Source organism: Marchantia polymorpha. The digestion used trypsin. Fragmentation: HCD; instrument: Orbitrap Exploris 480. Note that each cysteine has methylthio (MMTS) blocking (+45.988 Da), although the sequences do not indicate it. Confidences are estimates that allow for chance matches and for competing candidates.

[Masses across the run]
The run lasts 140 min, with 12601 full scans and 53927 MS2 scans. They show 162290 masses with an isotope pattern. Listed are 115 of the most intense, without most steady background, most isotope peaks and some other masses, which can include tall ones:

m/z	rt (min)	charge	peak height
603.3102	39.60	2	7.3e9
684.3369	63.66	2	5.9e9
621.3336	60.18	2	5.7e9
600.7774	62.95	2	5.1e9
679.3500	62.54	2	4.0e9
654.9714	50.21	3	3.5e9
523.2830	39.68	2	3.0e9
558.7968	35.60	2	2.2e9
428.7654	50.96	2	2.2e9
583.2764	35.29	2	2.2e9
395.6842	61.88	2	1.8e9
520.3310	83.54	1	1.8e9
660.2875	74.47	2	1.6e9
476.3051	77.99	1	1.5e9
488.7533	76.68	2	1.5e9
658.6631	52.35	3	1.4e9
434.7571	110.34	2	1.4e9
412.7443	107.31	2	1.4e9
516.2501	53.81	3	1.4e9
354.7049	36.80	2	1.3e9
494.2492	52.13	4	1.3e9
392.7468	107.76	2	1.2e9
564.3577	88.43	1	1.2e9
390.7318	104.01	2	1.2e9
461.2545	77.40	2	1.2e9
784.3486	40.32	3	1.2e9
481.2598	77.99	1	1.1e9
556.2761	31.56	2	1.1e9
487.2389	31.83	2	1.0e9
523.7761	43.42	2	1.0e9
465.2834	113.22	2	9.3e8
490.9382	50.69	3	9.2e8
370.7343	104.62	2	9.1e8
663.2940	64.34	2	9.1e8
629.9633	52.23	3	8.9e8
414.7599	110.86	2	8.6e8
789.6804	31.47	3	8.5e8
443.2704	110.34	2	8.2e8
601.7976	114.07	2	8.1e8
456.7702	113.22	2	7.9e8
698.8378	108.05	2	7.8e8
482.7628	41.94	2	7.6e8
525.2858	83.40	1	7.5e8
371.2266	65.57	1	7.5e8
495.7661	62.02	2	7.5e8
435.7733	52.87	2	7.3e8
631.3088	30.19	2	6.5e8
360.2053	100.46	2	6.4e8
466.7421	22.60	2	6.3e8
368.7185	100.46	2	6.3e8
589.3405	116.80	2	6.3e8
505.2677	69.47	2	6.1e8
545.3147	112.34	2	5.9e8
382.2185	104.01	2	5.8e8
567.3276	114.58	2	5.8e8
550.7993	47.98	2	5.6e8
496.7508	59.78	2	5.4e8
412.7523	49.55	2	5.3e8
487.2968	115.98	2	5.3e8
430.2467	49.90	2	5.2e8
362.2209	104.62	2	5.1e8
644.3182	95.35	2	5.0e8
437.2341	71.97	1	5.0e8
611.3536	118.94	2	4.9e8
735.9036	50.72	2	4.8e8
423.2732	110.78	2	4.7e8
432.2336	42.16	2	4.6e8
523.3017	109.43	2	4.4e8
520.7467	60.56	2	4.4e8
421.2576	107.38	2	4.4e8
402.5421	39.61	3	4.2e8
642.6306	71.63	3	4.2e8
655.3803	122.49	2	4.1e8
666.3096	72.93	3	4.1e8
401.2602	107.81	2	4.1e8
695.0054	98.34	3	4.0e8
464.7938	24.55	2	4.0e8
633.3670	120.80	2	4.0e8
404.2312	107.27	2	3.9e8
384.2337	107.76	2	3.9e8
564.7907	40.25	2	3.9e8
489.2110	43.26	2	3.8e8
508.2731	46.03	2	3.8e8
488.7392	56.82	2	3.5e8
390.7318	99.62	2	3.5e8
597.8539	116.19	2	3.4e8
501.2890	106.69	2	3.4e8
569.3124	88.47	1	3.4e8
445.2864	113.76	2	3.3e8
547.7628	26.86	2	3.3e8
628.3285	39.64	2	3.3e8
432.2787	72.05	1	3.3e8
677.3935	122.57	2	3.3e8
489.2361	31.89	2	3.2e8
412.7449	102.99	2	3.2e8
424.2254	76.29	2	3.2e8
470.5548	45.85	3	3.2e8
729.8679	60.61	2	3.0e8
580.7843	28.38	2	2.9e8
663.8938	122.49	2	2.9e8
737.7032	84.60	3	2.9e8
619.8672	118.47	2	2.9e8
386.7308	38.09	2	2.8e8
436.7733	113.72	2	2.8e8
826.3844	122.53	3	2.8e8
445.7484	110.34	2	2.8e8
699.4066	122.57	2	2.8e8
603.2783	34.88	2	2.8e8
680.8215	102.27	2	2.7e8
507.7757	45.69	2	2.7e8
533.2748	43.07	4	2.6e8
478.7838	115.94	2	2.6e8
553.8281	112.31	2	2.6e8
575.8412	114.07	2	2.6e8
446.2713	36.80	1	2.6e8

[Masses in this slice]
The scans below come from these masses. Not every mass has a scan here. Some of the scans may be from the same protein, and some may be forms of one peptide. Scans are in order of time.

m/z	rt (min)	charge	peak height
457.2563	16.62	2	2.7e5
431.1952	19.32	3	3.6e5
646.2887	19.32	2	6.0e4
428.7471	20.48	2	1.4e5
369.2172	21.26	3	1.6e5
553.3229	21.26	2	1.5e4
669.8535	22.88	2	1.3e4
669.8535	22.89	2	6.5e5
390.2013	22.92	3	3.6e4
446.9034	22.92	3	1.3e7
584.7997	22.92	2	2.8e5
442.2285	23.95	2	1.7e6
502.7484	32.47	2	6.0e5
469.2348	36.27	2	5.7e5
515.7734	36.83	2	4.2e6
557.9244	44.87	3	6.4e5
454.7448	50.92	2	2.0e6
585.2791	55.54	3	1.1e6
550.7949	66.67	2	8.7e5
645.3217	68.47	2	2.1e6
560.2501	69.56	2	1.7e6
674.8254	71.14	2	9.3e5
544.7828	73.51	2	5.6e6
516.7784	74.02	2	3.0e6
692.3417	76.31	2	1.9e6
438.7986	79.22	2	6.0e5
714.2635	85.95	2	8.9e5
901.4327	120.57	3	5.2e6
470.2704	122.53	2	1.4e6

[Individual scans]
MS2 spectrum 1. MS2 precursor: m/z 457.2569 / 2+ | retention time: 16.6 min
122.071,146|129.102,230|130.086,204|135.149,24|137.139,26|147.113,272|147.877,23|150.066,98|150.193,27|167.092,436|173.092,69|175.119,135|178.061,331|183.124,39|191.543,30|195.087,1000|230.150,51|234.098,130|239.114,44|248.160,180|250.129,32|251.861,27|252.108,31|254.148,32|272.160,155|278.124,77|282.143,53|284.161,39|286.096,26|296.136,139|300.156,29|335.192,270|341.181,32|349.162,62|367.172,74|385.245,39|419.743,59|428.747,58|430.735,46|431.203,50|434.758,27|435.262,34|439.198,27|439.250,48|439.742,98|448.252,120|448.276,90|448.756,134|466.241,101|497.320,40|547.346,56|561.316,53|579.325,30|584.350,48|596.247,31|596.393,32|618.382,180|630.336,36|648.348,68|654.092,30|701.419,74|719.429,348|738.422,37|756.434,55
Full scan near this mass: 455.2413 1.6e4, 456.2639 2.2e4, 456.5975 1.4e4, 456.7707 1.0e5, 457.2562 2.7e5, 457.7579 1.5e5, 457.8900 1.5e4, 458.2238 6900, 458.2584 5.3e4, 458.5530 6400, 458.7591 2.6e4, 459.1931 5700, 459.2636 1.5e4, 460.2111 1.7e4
Putative peptide: GHTAVLSTK (confidence 0.99)
Peaks accounted for: {"129.10": "y(1)-H2O", "130.09": "y(1)-NH3", "147.11": "y(1)", "167.09": "a(2)", "173.09": "int(TA)", "195.09": "b(2)", "230.15": "y(2)-H2O", "239.11": "int(HT)", "248.16": "y(2)", "254.15": "int(TAV-H2O)", "272.16": "int(TAV)", "278.12": "b(3)-H2O", "296.14": "b(3)", "335.19": "y(3)", "349.16": "b(4)-H2O", "367.17": "b(4)", "385.25": "int(TAVL)", "419.74": "y(8)-H2O(2+)", "428.75": "y(8)(2+)", "448.25": "parent-H2O(2+)", "448.28": "y(4)", "448.76": "parent-H2O(2+) M+1", "466.24": "b(5)", "547.35": "y(5)", "561.32": "b(6)-H2O", "579.33": "b(6)", "618.38": "y(6)", "648.35": "b(7)-H2O", "701.42": "y(7)-H2O", "719.43": "y(7)"}

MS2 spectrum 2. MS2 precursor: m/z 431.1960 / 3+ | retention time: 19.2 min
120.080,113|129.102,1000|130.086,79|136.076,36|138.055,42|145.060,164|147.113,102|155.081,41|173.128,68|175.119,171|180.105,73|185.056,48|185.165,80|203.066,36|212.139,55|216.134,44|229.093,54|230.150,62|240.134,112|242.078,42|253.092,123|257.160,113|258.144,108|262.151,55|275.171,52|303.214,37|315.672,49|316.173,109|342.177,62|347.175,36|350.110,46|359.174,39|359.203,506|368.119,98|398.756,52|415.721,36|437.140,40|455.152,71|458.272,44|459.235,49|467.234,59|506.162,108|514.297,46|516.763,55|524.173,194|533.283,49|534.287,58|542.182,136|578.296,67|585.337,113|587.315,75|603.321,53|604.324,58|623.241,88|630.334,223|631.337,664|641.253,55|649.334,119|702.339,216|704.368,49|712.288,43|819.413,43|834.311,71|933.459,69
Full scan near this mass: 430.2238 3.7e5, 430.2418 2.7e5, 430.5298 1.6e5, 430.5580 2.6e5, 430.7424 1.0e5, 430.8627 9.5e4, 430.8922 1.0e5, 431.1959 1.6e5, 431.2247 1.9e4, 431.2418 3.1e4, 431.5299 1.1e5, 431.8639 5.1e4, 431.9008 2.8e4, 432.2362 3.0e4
Putative peptide: GSDDSKDEVPSR (confidence 0.99)
Peaks accounted for: {"145.06": "b(2)", "175.12": "y(1)", "180.11": "y(3)(2+)", "242.08": "b(3)-H2O", "262.15": "y(2)", "342.18": "y(3)-NH3", "359.20": "y(3)", "415.72": "y(7)(2+)", "458.27": "y(4)", "459.24": "y(8)(2+)", "587.32": "y(5)", "702.34": "y(6)", "834.31": "b(8)"}

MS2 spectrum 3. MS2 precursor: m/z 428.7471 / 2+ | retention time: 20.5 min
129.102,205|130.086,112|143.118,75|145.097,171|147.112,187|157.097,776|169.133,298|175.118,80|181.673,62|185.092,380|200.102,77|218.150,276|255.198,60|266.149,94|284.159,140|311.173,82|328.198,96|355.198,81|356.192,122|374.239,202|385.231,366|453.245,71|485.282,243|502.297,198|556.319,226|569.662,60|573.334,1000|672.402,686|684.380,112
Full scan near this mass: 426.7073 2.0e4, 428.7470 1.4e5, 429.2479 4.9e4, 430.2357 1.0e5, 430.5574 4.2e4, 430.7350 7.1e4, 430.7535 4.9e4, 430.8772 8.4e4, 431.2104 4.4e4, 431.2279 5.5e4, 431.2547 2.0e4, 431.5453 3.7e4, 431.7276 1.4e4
Putative peptide: SPVAQGVAK (confidence 0.99)
Peaks accounted for: {"129.10": "y(1)-H2O", "130.09": "y(1)-NH3", "147.11": "y(1)", "157.10": "a(2)", "185.09": "b(2)", "200.10": "int(AQ)", "218.15": "y(2)", "266.15": "b(3)-H2O", "284.16": "b(3)", "355.20": "b(4)", "356.19": "int(VAQG)", "374.24": "y(4)", "385.23": "y(8)(2+)", "453.25": "int(PVAQG)", "502.30": "y(5)", "573.33": "y(6)", "672.40": "y(7)"}

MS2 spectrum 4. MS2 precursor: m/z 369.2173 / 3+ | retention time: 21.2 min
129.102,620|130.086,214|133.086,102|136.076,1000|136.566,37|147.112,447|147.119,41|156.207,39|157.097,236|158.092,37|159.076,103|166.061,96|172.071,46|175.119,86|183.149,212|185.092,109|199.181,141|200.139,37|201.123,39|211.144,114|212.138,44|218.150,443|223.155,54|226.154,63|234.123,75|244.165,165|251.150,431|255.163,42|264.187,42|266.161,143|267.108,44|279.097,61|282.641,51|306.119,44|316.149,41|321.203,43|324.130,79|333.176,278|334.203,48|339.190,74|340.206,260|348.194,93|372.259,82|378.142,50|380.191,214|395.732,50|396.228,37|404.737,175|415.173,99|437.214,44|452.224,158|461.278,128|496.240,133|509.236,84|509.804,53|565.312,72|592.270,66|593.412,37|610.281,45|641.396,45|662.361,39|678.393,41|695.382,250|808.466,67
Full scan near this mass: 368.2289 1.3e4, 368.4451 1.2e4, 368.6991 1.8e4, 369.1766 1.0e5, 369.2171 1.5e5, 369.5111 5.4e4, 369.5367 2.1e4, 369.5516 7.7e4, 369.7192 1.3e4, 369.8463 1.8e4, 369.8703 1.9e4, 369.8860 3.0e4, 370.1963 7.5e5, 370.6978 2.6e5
Putative peptide: SPLLGEHKPK (confidence 0.99)
Peaks accounted for: {"129.10": "y(1)-H2O", "130.09": "y(1)-NH3", "147.11": "y(1)", "157.10": "a(2)", "185.09": "b(2)", "226.15": "y(2)-H2O", "244.17": "y(2)", "255.16": "y(4)(2+)", "306.12": "int(GEH-H2O)", "324.13": "int(GEH)", "339.19": "y(6)-H2O(2+)", "340.21": "y(9)(3+)", "348.19": "y(6)(2+)", "372.26": "y(3)", "395.73": "y(7)-H2O(2+)", "404.74": "y(7)(2+)", "437.21": "int(LGEH)", "452.22": "int(GEHK)", "461.28": "y(8)(2+)", "509.80": "y(9)(2+)", "695.38": "y(6)", "808.47": "y(7)"}

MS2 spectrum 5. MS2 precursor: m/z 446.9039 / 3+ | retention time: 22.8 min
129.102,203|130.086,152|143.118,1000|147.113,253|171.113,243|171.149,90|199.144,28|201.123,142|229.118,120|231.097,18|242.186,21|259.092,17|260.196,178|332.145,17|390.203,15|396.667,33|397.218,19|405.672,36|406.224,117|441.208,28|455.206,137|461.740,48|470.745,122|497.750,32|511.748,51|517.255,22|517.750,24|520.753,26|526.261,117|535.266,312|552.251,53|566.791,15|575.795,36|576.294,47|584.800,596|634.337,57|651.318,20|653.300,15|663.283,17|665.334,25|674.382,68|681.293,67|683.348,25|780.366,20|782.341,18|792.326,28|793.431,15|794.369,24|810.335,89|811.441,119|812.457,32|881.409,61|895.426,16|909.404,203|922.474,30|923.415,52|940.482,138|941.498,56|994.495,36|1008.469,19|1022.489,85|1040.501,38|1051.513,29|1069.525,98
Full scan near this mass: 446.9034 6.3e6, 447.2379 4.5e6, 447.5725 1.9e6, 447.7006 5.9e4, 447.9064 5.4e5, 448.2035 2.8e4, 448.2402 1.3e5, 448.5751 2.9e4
Putative peptide: AVVEEHREELK (confidence 0.99)
Peaks accounted for: {"129.10": "y(1)-H2O", "130.09": "y(1)-NH3", "143.12": "a(2)", "147.11": "y(1)", "171.11": "b(2)", "171.15": "int(VV-CO)", "199.14": "int(VV)", "201.12": "int(VE-CO)", "229.12": "int(VE)", "231.10": "int(EE-CO)", "242.19": "a(3)", "259.09": "int(EE)", "260.20": "y(2)", "390.20": "y(9)(3+)", "397.22": "y(6)-H2O(2+)", "406.22": "y(6)(2+)", "461.74": "y(7)-H2O(2+)", "470.75": "y(7)(2+)", "526.26": "y(8)-H2O(2+)", "535.27": "y(8)(2+)", "552.25": "int(EEHR)", "575.80": "y(9)-H2O(2+)", "576.29": "y(9)-H2O(2+) M+1", "584.80": "y(9)(2+)", "634.34": "y(10)(2+)", "674.38": "y(5)", "793.43": "y(6)-H2O", "811.44": "y(6)", "922.47": "y(7)-H2O", "940.48": "y(7)", "1051.51": "y(8)-H2O", "1069.53": "y(8)"}

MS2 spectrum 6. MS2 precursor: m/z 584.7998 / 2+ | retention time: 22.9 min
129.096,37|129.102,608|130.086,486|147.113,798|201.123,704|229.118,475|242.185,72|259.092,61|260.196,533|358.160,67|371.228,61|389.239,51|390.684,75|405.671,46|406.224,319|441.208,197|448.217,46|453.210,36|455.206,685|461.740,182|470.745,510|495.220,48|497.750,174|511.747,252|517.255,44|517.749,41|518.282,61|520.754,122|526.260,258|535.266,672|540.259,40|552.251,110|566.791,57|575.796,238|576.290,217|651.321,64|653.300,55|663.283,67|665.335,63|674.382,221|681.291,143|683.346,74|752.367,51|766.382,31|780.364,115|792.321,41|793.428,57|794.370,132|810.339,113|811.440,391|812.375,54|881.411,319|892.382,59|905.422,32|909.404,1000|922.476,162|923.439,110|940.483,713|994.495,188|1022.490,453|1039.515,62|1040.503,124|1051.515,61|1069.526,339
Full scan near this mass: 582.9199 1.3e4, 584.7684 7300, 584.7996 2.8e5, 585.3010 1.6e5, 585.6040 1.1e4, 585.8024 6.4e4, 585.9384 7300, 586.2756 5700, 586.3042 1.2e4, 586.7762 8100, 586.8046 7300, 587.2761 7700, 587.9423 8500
Relative to scan 5, the neutral mass is about 170.10 Da lighter. The two peak together, so the shorter may have broken off the longer in the ion source. Recurring here: scan 5's y(2), y(5), y(6), y(6)(2+), y(7), y(7)(2+), y(8) and y(8)(2+).
Putative peptide: VEEHREELK (confidence 0.99)
Peaks accounted for: {"129.10": "y(1)-H2O", "130.09": "y(1)-NH3", "147.11": "y(1)", "201.12": "a(2)", "229.12": "b(2)", "242.19": "y(2)-H2O", "259.09": "int(EE)", "260.20": "y(2)", "358.16": "b(3)", "371.23": "y(3)-H2O", "389.24": "y(3)", "390.68": "b(6)(2+)", "406.22": "y(6)(2+)", "455.21": "b(7)(2+)", "461.74": "y(7)-H2O(2+)", "470.75": "y(7)(2+)", "495.22": "b(4)", "511.75": "b(8)(2+)", "518.28": "y(4)", "526.26": "y(8)-H2O(2+)", "535.27": "y(8)(2+)", "552.25": "int(EEHR)", "575.80": "parent-H2O(2+)", "576.29": "parent-NH3(2+)", "651.32": "b(5)", "674.38": "y(5)", "752.37": "a(6)", "780.36": "b(6)", "793.43": "y(6)-H2O", "811.44": "y(6)", "881.41": "a(7)", "892.38": "b(7)-NH3", "909.40": "b(7)", "922.48": "y(7)-H2O", "940.48": "y(7)", "994.50": "a(8)", "1022.49": "b(8)", "1051.52": "y(8)-H2O", "1069.53": "y(8)"}

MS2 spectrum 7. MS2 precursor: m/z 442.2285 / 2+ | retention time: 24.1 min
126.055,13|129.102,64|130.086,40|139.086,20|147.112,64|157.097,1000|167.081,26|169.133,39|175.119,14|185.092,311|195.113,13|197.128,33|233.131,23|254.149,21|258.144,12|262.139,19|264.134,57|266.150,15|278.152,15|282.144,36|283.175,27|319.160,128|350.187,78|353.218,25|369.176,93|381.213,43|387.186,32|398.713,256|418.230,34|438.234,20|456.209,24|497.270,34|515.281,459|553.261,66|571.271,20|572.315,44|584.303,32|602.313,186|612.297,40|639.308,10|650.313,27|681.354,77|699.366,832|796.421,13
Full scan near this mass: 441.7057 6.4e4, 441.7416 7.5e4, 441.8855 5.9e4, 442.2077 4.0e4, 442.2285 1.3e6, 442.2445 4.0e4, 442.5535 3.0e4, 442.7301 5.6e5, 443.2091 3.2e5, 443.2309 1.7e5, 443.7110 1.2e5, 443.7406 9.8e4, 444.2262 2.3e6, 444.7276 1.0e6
Putative peptide: SPPSPVGDK (confidence 0.99)
Peaks accounted for: {"129.10": "y(1)-H2O", "130.09": "y(1)-NH3", "147.11": "y(1)", "157.10": "a(2)", "167.08": "b(2)-H2O", "169.13": "int(PV-CO)", "185.09": "b(2)", "195.11": "int(PP)", "197.13": "int(PV)", "254.15": "a(3)", "258.14": "y(5)(2+)", "262.14": "y(2)", "264.13": "b(3)-H2O", "282.14": "b(3)", "319.16": "y(3)", "350.19": "y(7)(2+)", "369.18": "b(4)", "381.21": "int(PSPV)", "398.71": "y(8)(2+)", "418.23": "y(4)", "438.23": "int(PSPVG)", "497.27": "y(5)-H2O", "515.28": "y(5)", "553.26": "int(PSPVGD)", "584.30": "y(6)-H2O", "602.31": "y(6)", "681.35": "y(7)-H2O", "699.37": "y(7)", "796.42": "y(8)"}

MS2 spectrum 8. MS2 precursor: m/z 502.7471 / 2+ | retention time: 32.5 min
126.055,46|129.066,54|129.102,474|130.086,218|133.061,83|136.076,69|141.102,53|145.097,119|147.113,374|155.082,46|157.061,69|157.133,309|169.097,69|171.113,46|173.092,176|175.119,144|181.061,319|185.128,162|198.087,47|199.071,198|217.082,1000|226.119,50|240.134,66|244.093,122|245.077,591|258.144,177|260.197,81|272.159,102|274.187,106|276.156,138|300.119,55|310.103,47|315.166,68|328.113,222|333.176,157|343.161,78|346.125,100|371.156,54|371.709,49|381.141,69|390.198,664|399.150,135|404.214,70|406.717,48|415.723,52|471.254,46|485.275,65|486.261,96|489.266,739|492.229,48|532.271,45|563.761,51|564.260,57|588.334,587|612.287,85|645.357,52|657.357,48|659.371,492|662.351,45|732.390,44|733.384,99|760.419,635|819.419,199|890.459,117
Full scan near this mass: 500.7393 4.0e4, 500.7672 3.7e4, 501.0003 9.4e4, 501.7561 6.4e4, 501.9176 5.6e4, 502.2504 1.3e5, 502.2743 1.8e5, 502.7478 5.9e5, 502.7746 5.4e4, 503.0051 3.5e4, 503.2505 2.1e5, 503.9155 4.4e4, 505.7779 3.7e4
Putative peptide: DETAVVGGEK (confidence 0.99)
Peaks accounted for: {"129.10": "y(1)-H2O", "130.09": "y(1)-NH3", "145.10": "int(TA-CO)", "147.11": "y(1)", "155.08": "int(TA-H2O)", "171.11": "int(AV)", "173.09": "int(TA)", "217.08": "a(2)", "244.09": "int(GGE)", "245.08": "b(2)", "258.14": "y(2)-H2O", "276.16": "y(2)", "315.17": "y(3)-H2O", "328.11": "b(3)-H2O", "333.18": "y(3)", "343.16": "int(VGGE)", "346.13": "b(3)", "371.71": "y(8)-H2O(2+)", "390.20": "y(4)", "399.15": "b(4)-H2O", "471.25": "y(5)-H2O", "489.27": "y(5)", "588.33": "y(6)", "659.37": "y(7)", "760.42": "y(8)"}
Probable second peptide in the scan: IASSLQAADK (2+), giving b(2) 185.13, b(3) 272.16, y(4) 404.21, y(5) 532.27, y(6) 645.36, y(7) 732.39, y(8) 819.42, y(9) 890.46

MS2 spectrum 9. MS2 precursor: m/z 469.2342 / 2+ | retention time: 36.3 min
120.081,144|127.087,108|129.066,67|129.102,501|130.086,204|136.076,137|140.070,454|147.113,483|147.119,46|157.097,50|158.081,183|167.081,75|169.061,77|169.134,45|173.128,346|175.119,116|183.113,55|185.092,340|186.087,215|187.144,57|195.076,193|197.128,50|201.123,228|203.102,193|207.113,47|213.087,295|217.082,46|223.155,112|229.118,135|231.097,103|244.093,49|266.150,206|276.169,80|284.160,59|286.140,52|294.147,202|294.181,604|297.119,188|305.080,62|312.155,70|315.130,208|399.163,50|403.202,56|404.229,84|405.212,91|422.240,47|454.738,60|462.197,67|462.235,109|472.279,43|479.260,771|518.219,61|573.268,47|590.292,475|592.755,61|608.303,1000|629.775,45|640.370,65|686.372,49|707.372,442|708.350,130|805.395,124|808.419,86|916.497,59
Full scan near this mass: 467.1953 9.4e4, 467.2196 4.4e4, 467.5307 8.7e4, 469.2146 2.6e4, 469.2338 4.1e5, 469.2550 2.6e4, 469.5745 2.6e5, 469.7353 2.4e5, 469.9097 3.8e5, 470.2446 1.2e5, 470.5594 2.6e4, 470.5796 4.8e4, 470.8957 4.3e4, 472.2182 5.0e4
Putative peptide: ETVEGQFK (confidence 0.99)
Peaks accounted for: {"120.08": "F immonium", "129.10": "y(1)-H2O", "130.09": "y(1)-NH3", "147.11": "y(1)", "173.13": "int(TV-CO)", "183.11": "int(TV-H2O)", "186.09": "int(GQ)", "201.12": "int(TV)", "203.10": "a(2)", "213.09": "b(2)-H2O", "229.12": "int(VE)", "231.10": "b(2)", "276.17": "y(2)-H2O", "286.14": "int(VEG)", "294.18": "y(2)", "297.12": "int(EGQ-H2O)", "312.16": "b(3)-H2O", "315.13": "int(EGQ)", "404.23": "y(3)-H2O", "405.21": "y(3)-NH3", "422.24": "y(3)", "462.20": "int(EGQF)", "462.24": "y(4)-NH3", "479.26": "y(4)", "590.29": "y(5)-H2O", "608.30": "y(5)", "707.37": "y(6)", "808.42": "y(7)"}

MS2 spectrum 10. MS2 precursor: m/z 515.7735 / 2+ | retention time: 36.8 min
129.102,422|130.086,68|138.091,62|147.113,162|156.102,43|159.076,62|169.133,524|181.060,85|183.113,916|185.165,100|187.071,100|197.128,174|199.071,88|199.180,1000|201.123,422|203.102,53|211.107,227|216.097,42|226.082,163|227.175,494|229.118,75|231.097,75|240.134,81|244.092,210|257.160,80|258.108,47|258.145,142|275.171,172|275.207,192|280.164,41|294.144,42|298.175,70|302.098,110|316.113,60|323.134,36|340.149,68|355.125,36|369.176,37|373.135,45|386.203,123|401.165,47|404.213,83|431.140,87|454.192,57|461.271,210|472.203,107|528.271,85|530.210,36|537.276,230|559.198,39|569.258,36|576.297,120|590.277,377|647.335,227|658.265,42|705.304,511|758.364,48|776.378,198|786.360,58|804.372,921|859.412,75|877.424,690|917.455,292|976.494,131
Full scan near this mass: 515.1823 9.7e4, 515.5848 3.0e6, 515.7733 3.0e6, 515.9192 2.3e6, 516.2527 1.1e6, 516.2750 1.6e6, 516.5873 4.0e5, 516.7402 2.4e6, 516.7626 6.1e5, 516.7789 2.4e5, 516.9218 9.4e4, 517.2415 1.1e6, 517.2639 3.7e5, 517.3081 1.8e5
Putative peptide: ILVDGEEQK (confidence 0.99)
Peaks accounted for: {"129.10": "y(1)-H2O", "130.09": "y(1)-NH3", "147.11": "y(1)", "199.18": "a(2)", "227.18": "b(2)", "257.16": "y(2)-H2O", "258.15": "y(2)-NH3", "275.17": "y(2)", "302.10": "int(DGE)", "316.11": "int(GEE)", "386.20": "y(3)-H2O", "401.17": "int(VDGE)", "404.21": "y(3)", "431.14": "int(DGEE)", "590.28": "y(5)", "705.30": "y(6)", "786.36": "y(7)-H2O", "804.37": "y(7)", "917.46": "y(8)"}

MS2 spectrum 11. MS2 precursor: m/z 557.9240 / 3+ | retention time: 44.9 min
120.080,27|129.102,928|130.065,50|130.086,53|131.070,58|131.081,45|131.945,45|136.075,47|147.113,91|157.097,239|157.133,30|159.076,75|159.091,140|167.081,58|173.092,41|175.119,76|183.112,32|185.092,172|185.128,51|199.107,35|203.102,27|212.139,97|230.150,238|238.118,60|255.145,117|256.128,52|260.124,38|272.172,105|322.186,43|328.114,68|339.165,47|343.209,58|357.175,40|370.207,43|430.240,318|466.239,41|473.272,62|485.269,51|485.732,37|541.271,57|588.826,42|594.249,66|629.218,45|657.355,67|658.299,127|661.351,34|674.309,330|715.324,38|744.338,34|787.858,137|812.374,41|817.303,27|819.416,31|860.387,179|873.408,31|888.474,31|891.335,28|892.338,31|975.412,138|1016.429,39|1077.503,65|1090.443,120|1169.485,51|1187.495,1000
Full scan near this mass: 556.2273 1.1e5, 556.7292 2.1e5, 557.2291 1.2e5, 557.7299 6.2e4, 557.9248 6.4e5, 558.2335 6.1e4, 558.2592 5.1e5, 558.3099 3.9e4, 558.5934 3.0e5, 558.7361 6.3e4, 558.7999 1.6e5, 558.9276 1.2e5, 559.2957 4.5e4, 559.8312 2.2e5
Putative peptide: PSATKPDDWDESAPR (confidence 0.99)
Peaks accounted for: {"131.08": "int(SA-CO)", "157.10": "a(2)", "159.08": "int(SA)", "159.09": "W immonium", "167.08": "b(2)-H2O", "173.09": "int(AT)", "175.12": "y(1)", "185.09": "b(2)", "212.14": "int(TK-H2O)", "230.15": "int(TK)", "238.12": "b(3)-H2O", "255.15": "y(2)-NH3", "256.13": "b(3)", "260.12": "int(SAT)", "272.17": "y(2)", "328.11": "int(PDD)", "339.17": "b(4)-H2O", "343.21": "y(3)", "357.18": "b(4)", "430.24": "y(4)", "485.27": "b(5)", "541.27": "y(5)-H2O", "594.25": "y(10)(2+)", "629.22": "int(PDDWD)", "658.30": "y(11)(2+)", "674.31": "y(6)", "744.34": "y(13)(2+)", "787.86": "y(14)(2+)", "812.37": "b(8)", "860.39": "y(7)", "975.41": "y(8)", "1090.44": "y(9)", "1169.49": "y(10)-H2O", "1187.50": "y(10)"}

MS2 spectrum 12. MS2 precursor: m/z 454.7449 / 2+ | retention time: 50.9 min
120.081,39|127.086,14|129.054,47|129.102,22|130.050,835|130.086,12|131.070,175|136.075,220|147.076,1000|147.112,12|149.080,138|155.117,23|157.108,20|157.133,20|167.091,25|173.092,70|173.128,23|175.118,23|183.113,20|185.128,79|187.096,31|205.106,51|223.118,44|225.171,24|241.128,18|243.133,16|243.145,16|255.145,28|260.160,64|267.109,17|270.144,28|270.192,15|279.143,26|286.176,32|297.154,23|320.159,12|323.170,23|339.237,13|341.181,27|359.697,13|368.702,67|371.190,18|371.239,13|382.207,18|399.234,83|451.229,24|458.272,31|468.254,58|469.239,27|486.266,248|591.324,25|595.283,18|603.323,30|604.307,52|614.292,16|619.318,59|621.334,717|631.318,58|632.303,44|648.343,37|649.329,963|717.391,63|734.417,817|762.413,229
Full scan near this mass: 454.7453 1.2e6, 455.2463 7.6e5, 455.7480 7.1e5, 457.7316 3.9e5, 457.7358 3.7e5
Putative peptide: RLESYIQ (confidence 0.98)
Peaks accounted for: {"130.05": "y(1)-NH3", "136.08": "Y immonium", "147.08": "y(1)", "243.13": "y(2)-NH3", "260.16": "y(2)", "270.19": "b(2)", "371.24": "a(3)", "382.21": "b(3)-NH3", "399.23": "b(3)", "458.27": "a(4)", "468.25": "b(4)-H2O", "469.24": "b(4)-NH3", "486.27": "b(4)", "621.33": "a(5)", "631.32": "b(5)-H2O", "632.30": "b(5)-NH3", "649.33": "b(5)", "734.42": "a(6)", "762.41": "b(6)"}

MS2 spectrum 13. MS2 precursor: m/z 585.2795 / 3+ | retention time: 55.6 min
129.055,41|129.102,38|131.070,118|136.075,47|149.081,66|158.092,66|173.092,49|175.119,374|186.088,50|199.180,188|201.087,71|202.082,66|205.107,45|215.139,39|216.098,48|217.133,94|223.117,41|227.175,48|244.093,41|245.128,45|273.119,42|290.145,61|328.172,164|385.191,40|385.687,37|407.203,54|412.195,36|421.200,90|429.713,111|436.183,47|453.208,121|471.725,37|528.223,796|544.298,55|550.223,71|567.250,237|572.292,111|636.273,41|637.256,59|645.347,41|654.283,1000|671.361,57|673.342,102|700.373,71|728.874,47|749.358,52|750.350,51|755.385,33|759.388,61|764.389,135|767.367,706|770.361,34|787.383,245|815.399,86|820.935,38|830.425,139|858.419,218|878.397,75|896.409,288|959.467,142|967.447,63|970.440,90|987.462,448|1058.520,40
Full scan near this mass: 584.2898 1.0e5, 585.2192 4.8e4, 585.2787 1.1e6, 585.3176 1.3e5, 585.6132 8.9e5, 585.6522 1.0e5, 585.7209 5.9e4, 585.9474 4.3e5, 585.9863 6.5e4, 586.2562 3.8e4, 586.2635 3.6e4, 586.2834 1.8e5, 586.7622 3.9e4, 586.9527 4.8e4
Putative peptide: GNRPFTNAELSNYDR (confidence 0.99)
Peaks accounted for: {"136.08": "Y immonium", "158.09": "y(1)-NH3", "173.09": "int(AE-CO)", "175.12": "y(1)", "186.09": "int(NA)", "201.09": "int(AE)", "202.08": "int(SN)", "216.10": "int(TN)", "217.13": "int(PF-CO)", "245.13": "int(PF)", "273.12": "y(2)-NH3", "290.15": "y(2)", "328.17": "b(3)", "385.19": "b(7)-H2O(2+)", "421.20": "b(8)-NH3(2+)", "429.71": "b(8)(2+)", "436.18": "y(3)-NH3", "453.21": "y(3)", "544.30": "a(5)", "550.22": "y(4)-NH3", "567.25": "y(4)", "572.29": "b(5)", "636.27": "y(5)-H2O", "637.26": "y(5)-NH3", "645.35": "a(6)", "654.28": "y(5)", "673.34": "b(6)", "749.36": "y(6)-H2O", "759.39": "a(7)", "767.37": "y(6)", "770.36": "b(7)-NH3", "787.38": "b(7)", "830.43": "a(8)", "858.42": "b(8)", "878.40": "y(7)-H2O", "896.41": "y(7)", "959.47": "a(9)", "967.45": "y(8)", "970.44": "b(9)-NH3", "987.46": "b(9)"}

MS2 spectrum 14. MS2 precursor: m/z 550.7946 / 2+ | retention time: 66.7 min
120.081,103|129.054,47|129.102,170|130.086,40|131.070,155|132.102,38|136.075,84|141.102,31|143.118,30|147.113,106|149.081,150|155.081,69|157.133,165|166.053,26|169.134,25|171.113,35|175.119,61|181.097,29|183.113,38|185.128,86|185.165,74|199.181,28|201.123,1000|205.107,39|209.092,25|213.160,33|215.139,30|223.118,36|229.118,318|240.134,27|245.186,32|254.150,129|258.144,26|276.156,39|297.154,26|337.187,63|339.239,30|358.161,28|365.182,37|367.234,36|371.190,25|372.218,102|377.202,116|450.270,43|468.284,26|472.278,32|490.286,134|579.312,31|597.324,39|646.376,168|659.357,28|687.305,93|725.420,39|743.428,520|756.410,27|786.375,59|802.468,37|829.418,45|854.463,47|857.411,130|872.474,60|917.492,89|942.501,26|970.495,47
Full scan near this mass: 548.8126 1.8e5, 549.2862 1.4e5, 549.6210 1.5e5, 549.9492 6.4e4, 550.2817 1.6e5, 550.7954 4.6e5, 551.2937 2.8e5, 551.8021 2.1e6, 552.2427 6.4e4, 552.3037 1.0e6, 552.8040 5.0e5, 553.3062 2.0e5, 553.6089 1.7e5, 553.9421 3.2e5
Putative peptide: DLEPGVLTEK (confidence 0.99)
Peaks accounted for: {"129.10": "y(1)-H2O", "130.09": "y(1)-NH3", "147.11": "y(1)", "155.08": "int(PG)", "185.17": "int(VL-CO)", "201.12": "a(2)", "213.16": "int(VL)", "215.14": "int(LT)", "229.12": "b(2)", "254.15": "int(PGV)", "258.14": "y(2)-H2O", "276.16": "y(2)", "358.16": "b(3)", "367.23": "int(PGVL)", "372.22": "y(7)(2+)", "377.20": "y(3)", "468.28": "int(PGVLT)", "472.28": "y(4)-H2O", "490.29": "y(4)", "597.32": "int(PGVLTE)", "646.38": "y(6)", "725.42": "y(7)-H2O", "743.43": "y(7)", "854.46": "y(8)-H2O", "872.47": "y(8)"}

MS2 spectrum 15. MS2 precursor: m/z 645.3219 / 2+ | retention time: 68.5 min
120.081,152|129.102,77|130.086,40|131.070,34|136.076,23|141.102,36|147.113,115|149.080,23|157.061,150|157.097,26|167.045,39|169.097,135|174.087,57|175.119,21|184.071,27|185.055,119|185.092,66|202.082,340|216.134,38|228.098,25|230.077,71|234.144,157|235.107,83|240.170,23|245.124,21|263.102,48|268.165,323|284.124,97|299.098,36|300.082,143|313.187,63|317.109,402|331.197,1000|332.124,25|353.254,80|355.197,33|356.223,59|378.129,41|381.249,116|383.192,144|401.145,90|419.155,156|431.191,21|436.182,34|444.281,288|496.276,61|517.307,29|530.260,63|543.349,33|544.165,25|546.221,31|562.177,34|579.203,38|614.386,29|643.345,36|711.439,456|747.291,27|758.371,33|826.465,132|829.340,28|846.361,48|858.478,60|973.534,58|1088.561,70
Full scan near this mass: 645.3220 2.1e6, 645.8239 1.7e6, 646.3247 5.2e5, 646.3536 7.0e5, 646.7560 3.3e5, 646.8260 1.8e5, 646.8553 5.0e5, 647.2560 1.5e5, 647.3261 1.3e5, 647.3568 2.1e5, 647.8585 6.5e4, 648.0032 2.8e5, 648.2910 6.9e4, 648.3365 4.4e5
Putative peptide: SNDFDPAVIPSK (confidence 0.99)
Peaks accounted for: {"120.08": "F immonium", "129.10": "y(1)-H2O", "130.09": "y(1)-NH3", "141.10": "int(PA-CO)", "147.11": "y(1)", "157.10": "int(PS-CO)", "169.10": "int(PA)", "174.09": "a(2)", "184.07": "b(2)-H2O", "185.06": "b(2)-NH3", "185.09": "int(PS)", "202.08": "b(2)", "216.13": "y(2)-H2O", "230.08": "int(ND)", "234.14": "y(2)", "235.11": "int(DF-CO)", "263.10": "int(DF)", "268.17": "int(PAV)", "284.12": "int(DPA)", "299.10": "b(3)-H2O", "300.08": "b(3)-NH3", "313.19": "y(3)-H2O", "317.11": "b(3)", "331.20": "y(3)", "356.22": "y(7)(2+)", "378.13": "int(DFD)", "381.25": "int(PAVI)", "383.19": "int(DPAV)", "431.19": "int(FDPA)", "444.28": "y(4)", "543.35": "y(5)", "562.18": "b(5)-NH3", "579.20": "b(5)", "614.39": "y(6)", "711.44": "y(7)", "747.29": "b(7)", "826.47": "y(8)", "829.34": "b(8)-NH3", "846.36": "b(8)", "973.53": "y(9)", "1088.56": "y(10)"}

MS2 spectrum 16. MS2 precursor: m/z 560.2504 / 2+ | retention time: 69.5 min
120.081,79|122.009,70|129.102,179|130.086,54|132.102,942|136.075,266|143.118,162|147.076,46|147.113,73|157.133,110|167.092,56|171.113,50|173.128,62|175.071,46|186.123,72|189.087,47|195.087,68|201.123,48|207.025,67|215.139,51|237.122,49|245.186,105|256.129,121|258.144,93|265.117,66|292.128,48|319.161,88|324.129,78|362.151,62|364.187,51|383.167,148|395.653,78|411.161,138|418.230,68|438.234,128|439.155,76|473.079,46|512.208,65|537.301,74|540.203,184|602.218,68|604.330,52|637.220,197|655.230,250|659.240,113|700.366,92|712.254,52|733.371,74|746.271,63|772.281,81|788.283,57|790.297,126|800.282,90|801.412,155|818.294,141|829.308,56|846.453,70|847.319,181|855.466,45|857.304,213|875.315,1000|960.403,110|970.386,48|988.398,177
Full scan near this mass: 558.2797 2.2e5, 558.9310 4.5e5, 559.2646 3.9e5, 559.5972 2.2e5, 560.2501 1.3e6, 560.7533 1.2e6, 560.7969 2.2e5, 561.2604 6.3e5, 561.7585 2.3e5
Putative peptide: SEGHEDYGLL (confidence 0.99)
Peaks accounted for: {"132.10": "y(1)", "136.08": "Y immonium", "143.12": "int(GL-CO)", "167.09": "int(GH-CO)", "171.11": "int(GL)", "189.09": "a(2)", "195.09": "int(GH)", "245.19": "y(2)", "324.13": "int(EGH)", "383.17": "a(4)", "411.16": "b(4)", "439.16": "int(GHED)", "512.21": "a(5)", "540.20": "b(5)", "637.22": "b(6)-H2O", "655.23": "b(6)", "790.30": "a(7)", "800.28": "b(7)-H2O", "818.29": "b(7)", "847.32": "a(8)", "857.30": "b(8)-H2O", "875.32": "b(8)", "960.40": "a(9)", "970.39": "b(9)-H2O", "988.40": "b(9)"}

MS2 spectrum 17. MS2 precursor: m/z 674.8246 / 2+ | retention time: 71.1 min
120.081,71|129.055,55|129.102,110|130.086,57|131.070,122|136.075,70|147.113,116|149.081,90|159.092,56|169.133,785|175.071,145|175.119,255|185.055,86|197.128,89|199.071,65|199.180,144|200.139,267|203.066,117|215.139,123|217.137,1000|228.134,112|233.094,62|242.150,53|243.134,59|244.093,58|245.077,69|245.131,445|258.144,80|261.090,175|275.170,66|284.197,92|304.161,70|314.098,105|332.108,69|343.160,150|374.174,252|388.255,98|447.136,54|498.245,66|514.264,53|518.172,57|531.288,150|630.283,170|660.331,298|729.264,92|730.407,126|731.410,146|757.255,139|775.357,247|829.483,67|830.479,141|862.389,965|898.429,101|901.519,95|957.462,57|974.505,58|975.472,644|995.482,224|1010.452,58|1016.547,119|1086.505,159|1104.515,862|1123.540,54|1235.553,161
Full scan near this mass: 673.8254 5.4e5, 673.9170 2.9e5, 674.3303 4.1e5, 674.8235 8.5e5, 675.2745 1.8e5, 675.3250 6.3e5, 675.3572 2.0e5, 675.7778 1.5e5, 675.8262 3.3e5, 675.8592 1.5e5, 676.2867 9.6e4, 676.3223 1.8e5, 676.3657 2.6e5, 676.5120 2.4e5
Putative peptide: LMELSDENLER (confidence 0.99)
Peaks accounted for: {"175.07": "int(SD-CO)", "175.12": "y(1)", "185.06": "int(SD-H2O)", "200.14": "int(NL-CO)", "203.07": "int(SD)", "215.14": "int(EL-CO)", "217.14": "a(2)", "228.13": "int(NL)", "233.09": "int(ME-CO)", "243.13": "int(EL)", "244.09": "int(EN)", "245.08": "int(DE)", "245.13": "b(2)", "261.09": "int(ME)", "304.16": "y(2)", "314.10": "int(SDE-H2O)", "332.11": "int(SDE)", "374.17": "b(3)", "514.26": "y(4)-NH3", "531.29": "y(4)", "660.33": "y(5)", "775.36": "y(6)", "862.39": "y(7)", "957.46": "y(8)-H2O", "975.47": "y(8)", "1086.51": "y(9)-H2O", "1104.52": "y(9)", "1235.55": "y(10)"}

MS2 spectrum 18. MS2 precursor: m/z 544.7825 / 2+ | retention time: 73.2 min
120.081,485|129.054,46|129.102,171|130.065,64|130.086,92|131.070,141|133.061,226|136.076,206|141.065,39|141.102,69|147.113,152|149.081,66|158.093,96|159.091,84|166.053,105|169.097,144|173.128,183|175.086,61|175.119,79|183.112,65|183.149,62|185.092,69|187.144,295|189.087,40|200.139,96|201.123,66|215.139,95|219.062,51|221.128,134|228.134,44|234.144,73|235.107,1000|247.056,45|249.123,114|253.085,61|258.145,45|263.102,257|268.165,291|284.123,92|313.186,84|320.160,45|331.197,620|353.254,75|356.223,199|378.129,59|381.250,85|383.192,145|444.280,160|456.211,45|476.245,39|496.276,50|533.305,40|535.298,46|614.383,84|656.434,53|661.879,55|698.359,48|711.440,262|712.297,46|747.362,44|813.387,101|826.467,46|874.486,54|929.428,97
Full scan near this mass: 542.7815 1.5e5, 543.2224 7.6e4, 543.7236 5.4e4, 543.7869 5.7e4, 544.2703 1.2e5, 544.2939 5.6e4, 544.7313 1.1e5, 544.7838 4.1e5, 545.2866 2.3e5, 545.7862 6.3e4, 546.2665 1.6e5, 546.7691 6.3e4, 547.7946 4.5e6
Relative to scan 15, this peptide measures about 201.08 Da lighter. Shared peaks include that scan's y(1), y(2), y(3), y(4), y(6), y(7), y(7)(2+) and y(8). Shifted by that mass: that scan's b(5) to 378.13 (b(3) here).
Putative peptide: DFDPAVIPSK (confidence 0.99)
Peaks accounted for: {"120.08": "F immonium", "129.10": "y(1)-H2O", "130.09": "y(1)-NH3", "141.10": "int(PA-CO)", "147.11": "y(1)", "169.10": "int(PA)", "185.09": "int(PS)", "234.14": "y(2)", "235.11": "a(2)", "263.10": "b(2)", "268.17": "int(PAV)", "284.12": "int(DPA)", "313.19": "y(3)-H2O", "331.20": "y(3)", "356.22": "y(7)(2+)", "378.13": "b(3)", "381.25": "int(PAVI)", "383.19": "int(DPAV)", "444.28": "y(4)", "614.38": "y(6)", "711.44": "y(7)", "826.47": "y(8)"}

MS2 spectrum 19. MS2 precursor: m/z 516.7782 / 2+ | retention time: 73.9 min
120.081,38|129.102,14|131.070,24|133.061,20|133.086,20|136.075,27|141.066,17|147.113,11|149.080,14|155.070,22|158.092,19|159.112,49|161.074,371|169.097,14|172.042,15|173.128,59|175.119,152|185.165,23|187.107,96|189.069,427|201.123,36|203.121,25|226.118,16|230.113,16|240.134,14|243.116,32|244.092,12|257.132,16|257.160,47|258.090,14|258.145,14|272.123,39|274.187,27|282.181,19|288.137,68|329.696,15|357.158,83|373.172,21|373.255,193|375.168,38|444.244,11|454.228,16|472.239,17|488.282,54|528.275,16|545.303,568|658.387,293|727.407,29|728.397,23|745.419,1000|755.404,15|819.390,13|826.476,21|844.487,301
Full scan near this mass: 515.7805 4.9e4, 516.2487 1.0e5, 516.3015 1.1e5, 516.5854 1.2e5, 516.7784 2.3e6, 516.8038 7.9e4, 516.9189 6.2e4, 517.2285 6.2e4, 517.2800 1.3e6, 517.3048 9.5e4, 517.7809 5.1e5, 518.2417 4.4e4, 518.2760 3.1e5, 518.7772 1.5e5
Putative peptide: GMVSIGDVVR (confidence 0.99)
Peaks accounted for: {"158.09": "y(1)-NH3", "159.11": "int(VS-CO)", "161.07": "a(2)", "169.10": "int(VS-H2O)", "173.13": "int(SI-CO)", "175.12": "y(1)", "187.11": "int(VS)", "189.07": "b(2)", "201.12": "int(SI)", "240.13": "int(SIG-H2O)", "257.16": "y(2)-NH3", "258.15": "int(SIG)", "272.12": "int(GDV)", "274.19": "y(2)", "288.14": "b(3)", "329.70": "y(6)(2+)", "357.16": "b(4)-H2O", "373.17": "int(SIGD)", "373.26": "y(3)", "375.17": "b(4)", "488.28": "y(4)", "528.28": "y(5)-NH3", "545.30": "y(5)", "658.39": "y(6)", "727.41": "y(7)-H2O", "728.40": "y(7)-NH3", "745.42": "y(7)", "826.48": "y(8)-H2O", "844.49": "y(8)"}

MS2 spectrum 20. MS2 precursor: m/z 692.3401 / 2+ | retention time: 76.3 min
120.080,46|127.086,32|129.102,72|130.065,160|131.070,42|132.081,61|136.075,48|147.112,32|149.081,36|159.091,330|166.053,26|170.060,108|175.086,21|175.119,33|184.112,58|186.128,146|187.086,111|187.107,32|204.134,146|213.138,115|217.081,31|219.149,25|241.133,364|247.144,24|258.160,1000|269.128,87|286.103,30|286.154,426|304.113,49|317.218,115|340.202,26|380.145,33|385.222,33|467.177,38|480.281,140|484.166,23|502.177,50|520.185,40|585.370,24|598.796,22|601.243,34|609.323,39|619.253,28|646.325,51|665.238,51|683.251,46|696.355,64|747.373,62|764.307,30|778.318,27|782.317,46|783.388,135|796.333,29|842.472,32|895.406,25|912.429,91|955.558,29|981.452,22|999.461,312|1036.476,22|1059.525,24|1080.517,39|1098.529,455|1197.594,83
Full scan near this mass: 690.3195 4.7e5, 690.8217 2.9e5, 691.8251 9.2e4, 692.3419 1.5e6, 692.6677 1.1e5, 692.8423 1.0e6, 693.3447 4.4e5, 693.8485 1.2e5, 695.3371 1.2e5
Putative peptide: WVVSESSEYLGK (confidence 0.99)
Peaks accounted for: {"129.10": "y(1)-H2O", "136.08": "Y immonium", "147.11": "y(1)", "159.09": "W immonium", "187.11": "y(2)-NH3", "204.13": "y(2)", "217.08": "int(SE)", "258.16": "a(2)", "286.10": "int(SES-H2O)", "286.15": "b(2)", "304.11": "int(SES)", "317.22": "y(3)", "380.15": "int(SEY)", "385.22": "b(3)", "467.18": "int(SSEY)", "480.28": "y(4)", "609.32": "y(5)", "696.36": "y(6)", "783.39": "y(7)", "895.41": "y(8)-NH3", "912.43": "y(8)", "981.45": "y(9)-H2O", "999.46": "y(9)", "1080.52": "y(10)-H2O", "1098.53": "y(10)", "1197.59": "y(11)"}

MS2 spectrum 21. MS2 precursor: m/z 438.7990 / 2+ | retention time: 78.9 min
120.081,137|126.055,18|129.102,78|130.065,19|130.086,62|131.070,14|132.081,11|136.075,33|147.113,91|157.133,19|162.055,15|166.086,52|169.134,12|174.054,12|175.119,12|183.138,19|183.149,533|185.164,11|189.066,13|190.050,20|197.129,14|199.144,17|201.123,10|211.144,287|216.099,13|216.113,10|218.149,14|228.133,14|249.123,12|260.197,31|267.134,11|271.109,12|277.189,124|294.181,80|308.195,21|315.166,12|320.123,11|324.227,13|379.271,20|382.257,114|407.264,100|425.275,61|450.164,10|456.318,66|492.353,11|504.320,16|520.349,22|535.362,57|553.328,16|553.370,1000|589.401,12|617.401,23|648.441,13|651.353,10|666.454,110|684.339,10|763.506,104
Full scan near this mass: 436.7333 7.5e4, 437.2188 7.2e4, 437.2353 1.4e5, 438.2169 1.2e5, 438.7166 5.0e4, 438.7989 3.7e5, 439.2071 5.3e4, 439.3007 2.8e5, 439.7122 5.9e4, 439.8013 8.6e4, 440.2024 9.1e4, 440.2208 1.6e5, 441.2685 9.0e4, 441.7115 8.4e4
Putative peptide: IPLPPVLK (confidence 0.99)
Peaks accounted for: {"129.10": "y(1)-H2O", "130.09": "y(1)-NH3", "147.11": "y(1)", "169.13": "int(PV-CO)", "183.15": "a(2)", "197.13": "int(PV)", "211.14": "b(2)", "260.20": "y(2)", "277.19": "y(5)(2+)", "294.18": "int(PPV)", "308.20": "int(PLP)", "324.23": "b(3)", "382.26": "y(7)(2+)", "407.26": "int(LPPV)", "456.32": "y(4)", "504.32": "int(PLPPV)", "553.37": "y(5)", "617.40": "b(6)", "666.45": "y(6)", "763.51": "y(7)"}

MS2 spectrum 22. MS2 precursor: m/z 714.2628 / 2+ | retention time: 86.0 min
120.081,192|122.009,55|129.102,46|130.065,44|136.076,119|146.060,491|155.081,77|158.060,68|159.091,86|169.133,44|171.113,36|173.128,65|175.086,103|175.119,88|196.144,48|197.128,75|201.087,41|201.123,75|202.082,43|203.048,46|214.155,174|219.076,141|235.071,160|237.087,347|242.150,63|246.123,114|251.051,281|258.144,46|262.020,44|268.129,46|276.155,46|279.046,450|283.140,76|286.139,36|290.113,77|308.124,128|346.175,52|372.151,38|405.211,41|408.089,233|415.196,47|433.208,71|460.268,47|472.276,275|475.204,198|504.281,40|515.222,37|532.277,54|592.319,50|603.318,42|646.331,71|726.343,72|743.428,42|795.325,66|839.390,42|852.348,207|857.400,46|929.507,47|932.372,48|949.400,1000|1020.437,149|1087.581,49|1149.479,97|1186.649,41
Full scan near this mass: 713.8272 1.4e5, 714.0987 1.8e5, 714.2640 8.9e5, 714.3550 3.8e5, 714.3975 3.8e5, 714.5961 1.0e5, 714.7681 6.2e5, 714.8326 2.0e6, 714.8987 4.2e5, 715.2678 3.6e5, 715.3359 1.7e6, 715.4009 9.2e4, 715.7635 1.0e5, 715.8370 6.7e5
Putative peptide: CEEAPGCGEWVR (confidence 0.99)
Peaks accounted for: {"122.01": "a(1)", "155.08": "int(PG)", "159.09": "W immonium", "175.12": "y(1)", "201.09": "int(EA)", "251.05": "a(2)", "279.05": "b(2)", "408.09": "b(3)", "415.20": "int(EWV)", "460.27": "y(3)", "475.20": "y(8)(2+)", "646.33": "y(5)", "795.33": "y(6)", "852.35": "y(7)", "932.37": "y(8)-NH3", "949.40": "y(8)", "1020.44": "y(9)", "1149.48": "y(10)"}

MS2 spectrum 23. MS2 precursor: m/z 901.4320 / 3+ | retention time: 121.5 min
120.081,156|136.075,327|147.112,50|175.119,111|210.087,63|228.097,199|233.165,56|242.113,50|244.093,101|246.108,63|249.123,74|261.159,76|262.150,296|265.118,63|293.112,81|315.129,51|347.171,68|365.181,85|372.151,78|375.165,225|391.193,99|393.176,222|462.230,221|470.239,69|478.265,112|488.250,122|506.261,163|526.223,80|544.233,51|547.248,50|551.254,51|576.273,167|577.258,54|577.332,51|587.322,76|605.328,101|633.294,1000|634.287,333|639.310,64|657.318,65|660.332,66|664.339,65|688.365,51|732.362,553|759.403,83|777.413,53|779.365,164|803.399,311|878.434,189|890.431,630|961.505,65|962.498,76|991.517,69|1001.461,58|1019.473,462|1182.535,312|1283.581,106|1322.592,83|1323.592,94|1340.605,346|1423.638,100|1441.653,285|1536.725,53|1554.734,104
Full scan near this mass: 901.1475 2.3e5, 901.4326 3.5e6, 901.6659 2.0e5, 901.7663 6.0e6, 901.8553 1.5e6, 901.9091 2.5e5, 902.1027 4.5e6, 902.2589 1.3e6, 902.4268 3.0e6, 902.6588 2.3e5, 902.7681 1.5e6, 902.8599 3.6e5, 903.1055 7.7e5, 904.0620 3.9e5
Putative peptide: no reliable match

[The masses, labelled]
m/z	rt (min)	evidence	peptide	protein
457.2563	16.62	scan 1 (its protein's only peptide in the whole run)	GHTAVLSTK	Proteasome subunit beta (A0A176WJY4) (rests on one peptide)
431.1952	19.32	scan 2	GSDDSKDEVPSR	MRG domain-containing protein (A0A176W4R8)
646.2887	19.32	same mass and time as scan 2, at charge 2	GSDDSKDEVPSR	MRG domain-containing protein (A0A176W4R8)
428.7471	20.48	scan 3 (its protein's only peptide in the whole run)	SPVAQGVAK	RPS3 (rests on one peptide)
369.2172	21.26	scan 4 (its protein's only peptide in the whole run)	SPLLGEHKPK	PH domain-containing protein (A0A176VZ43) (rests on one peptide)
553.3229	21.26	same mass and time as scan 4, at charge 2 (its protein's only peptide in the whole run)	SPLLGEHKPK	PH domain-containing protein (A0A176VZ43) (rests on one peptide)
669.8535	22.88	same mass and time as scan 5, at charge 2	AVVEEHREELK	CBS domain-containing protein (A0A176VE52)
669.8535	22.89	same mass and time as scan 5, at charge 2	AVVEEHREELK	CBS domain-containing protein (A0A176VE52)
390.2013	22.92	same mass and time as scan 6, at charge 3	VEEHREELK	CBS domain-containing protein (A0A176VE52)
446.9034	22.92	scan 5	AVVEEHREELK	CBS domain-containing protein (A0A176VE52)
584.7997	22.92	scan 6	VEEHREELK	CBS domain-containing protein (A0A176VE52)
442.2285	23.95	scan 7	SPPSPVGDK	Calnexin homolog (A0AAF6B6Z2)
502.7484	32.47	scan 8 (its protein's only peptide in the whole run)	DETAVVGGEK	NAD(+) kinase (A0AAF6BCN9) (rests on one peptide)
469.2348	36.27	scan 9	ETVEGQFK	MRG domain-containing protein (A0A176W4R8)
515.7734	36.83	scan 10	ILVDGEEQK	Calnexin homolog (A0AAF6B6Z2)
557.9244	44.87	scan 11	PSATKPDDWDESAPR	Calnexin homolog (A0AAF6B6Z2)
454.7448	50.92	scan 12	RLESYIQ	CBS domain-containing protein (A0A176VE52)
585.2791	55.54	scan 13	GNRPFTNAELSNYDR	AAA+ ATPase domain-containing protein (A0AAF6AWH5)
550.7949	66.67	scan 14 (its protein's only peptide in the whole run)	DLEPGVLTEK	Uncharacterized protein (A0A176VE06) (rests on one peptide)
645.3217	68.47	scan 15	SNDFDPAVIPSK	Calnexin homolog (A0AAF6B6Z2)
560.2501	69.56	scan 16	SEGHEDYGLL	Calnexin homolog (A0AAF6B6Z2)
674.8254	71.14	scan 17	LMELSDENLER	MRG domain-containing protein (A0A176W4R8)
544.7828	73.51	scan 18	DFDPAVIPSK	Calnexin homolog (A0AAF6B6Z2)
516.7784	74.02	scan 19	GMVSIGDVVR	CBS domain-containing protein (A0A176VE52)
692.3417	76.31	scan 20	WVVSESSEYLGK	Calnexin homolog (A0AAF6B6Z2)
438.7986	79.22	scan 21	IPLPPVLK	MRG domain-containing protein (A0A176W4R8)
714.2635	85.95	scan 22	CEEAPGCGEWVR	Calnexin homolog (A0AAF6B6Z2)
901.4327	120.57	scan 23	unassigned	-
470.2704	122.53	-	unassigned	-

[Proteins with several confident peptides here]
- Scans 2, 9, 17 and 21: 4 peptides of MRG domain-containing protein (AXG93_2646s1010, A0A176W4R8). These scans cover residues 33-40, 104-114, 169-176 and 546-557 of its 596 residues.
- Scans 5, 6, 12 and 19: 4 peptides of CBS domain-containing protein (AXG93_4751s1240, A0A176VE52). These scans cover residues 168-195 of its 198 residues.
- Scans 7, 10, 11, 15, 16, 18, 20 and 22: 8 peptides of Calnexin homolog (Mp_4g06370, A0AAF6B6Z2). These scans cover residues 40-51, 57-66, 167-175, 192-200, 206-217, 239-253 and 303-314 of its 539 residues.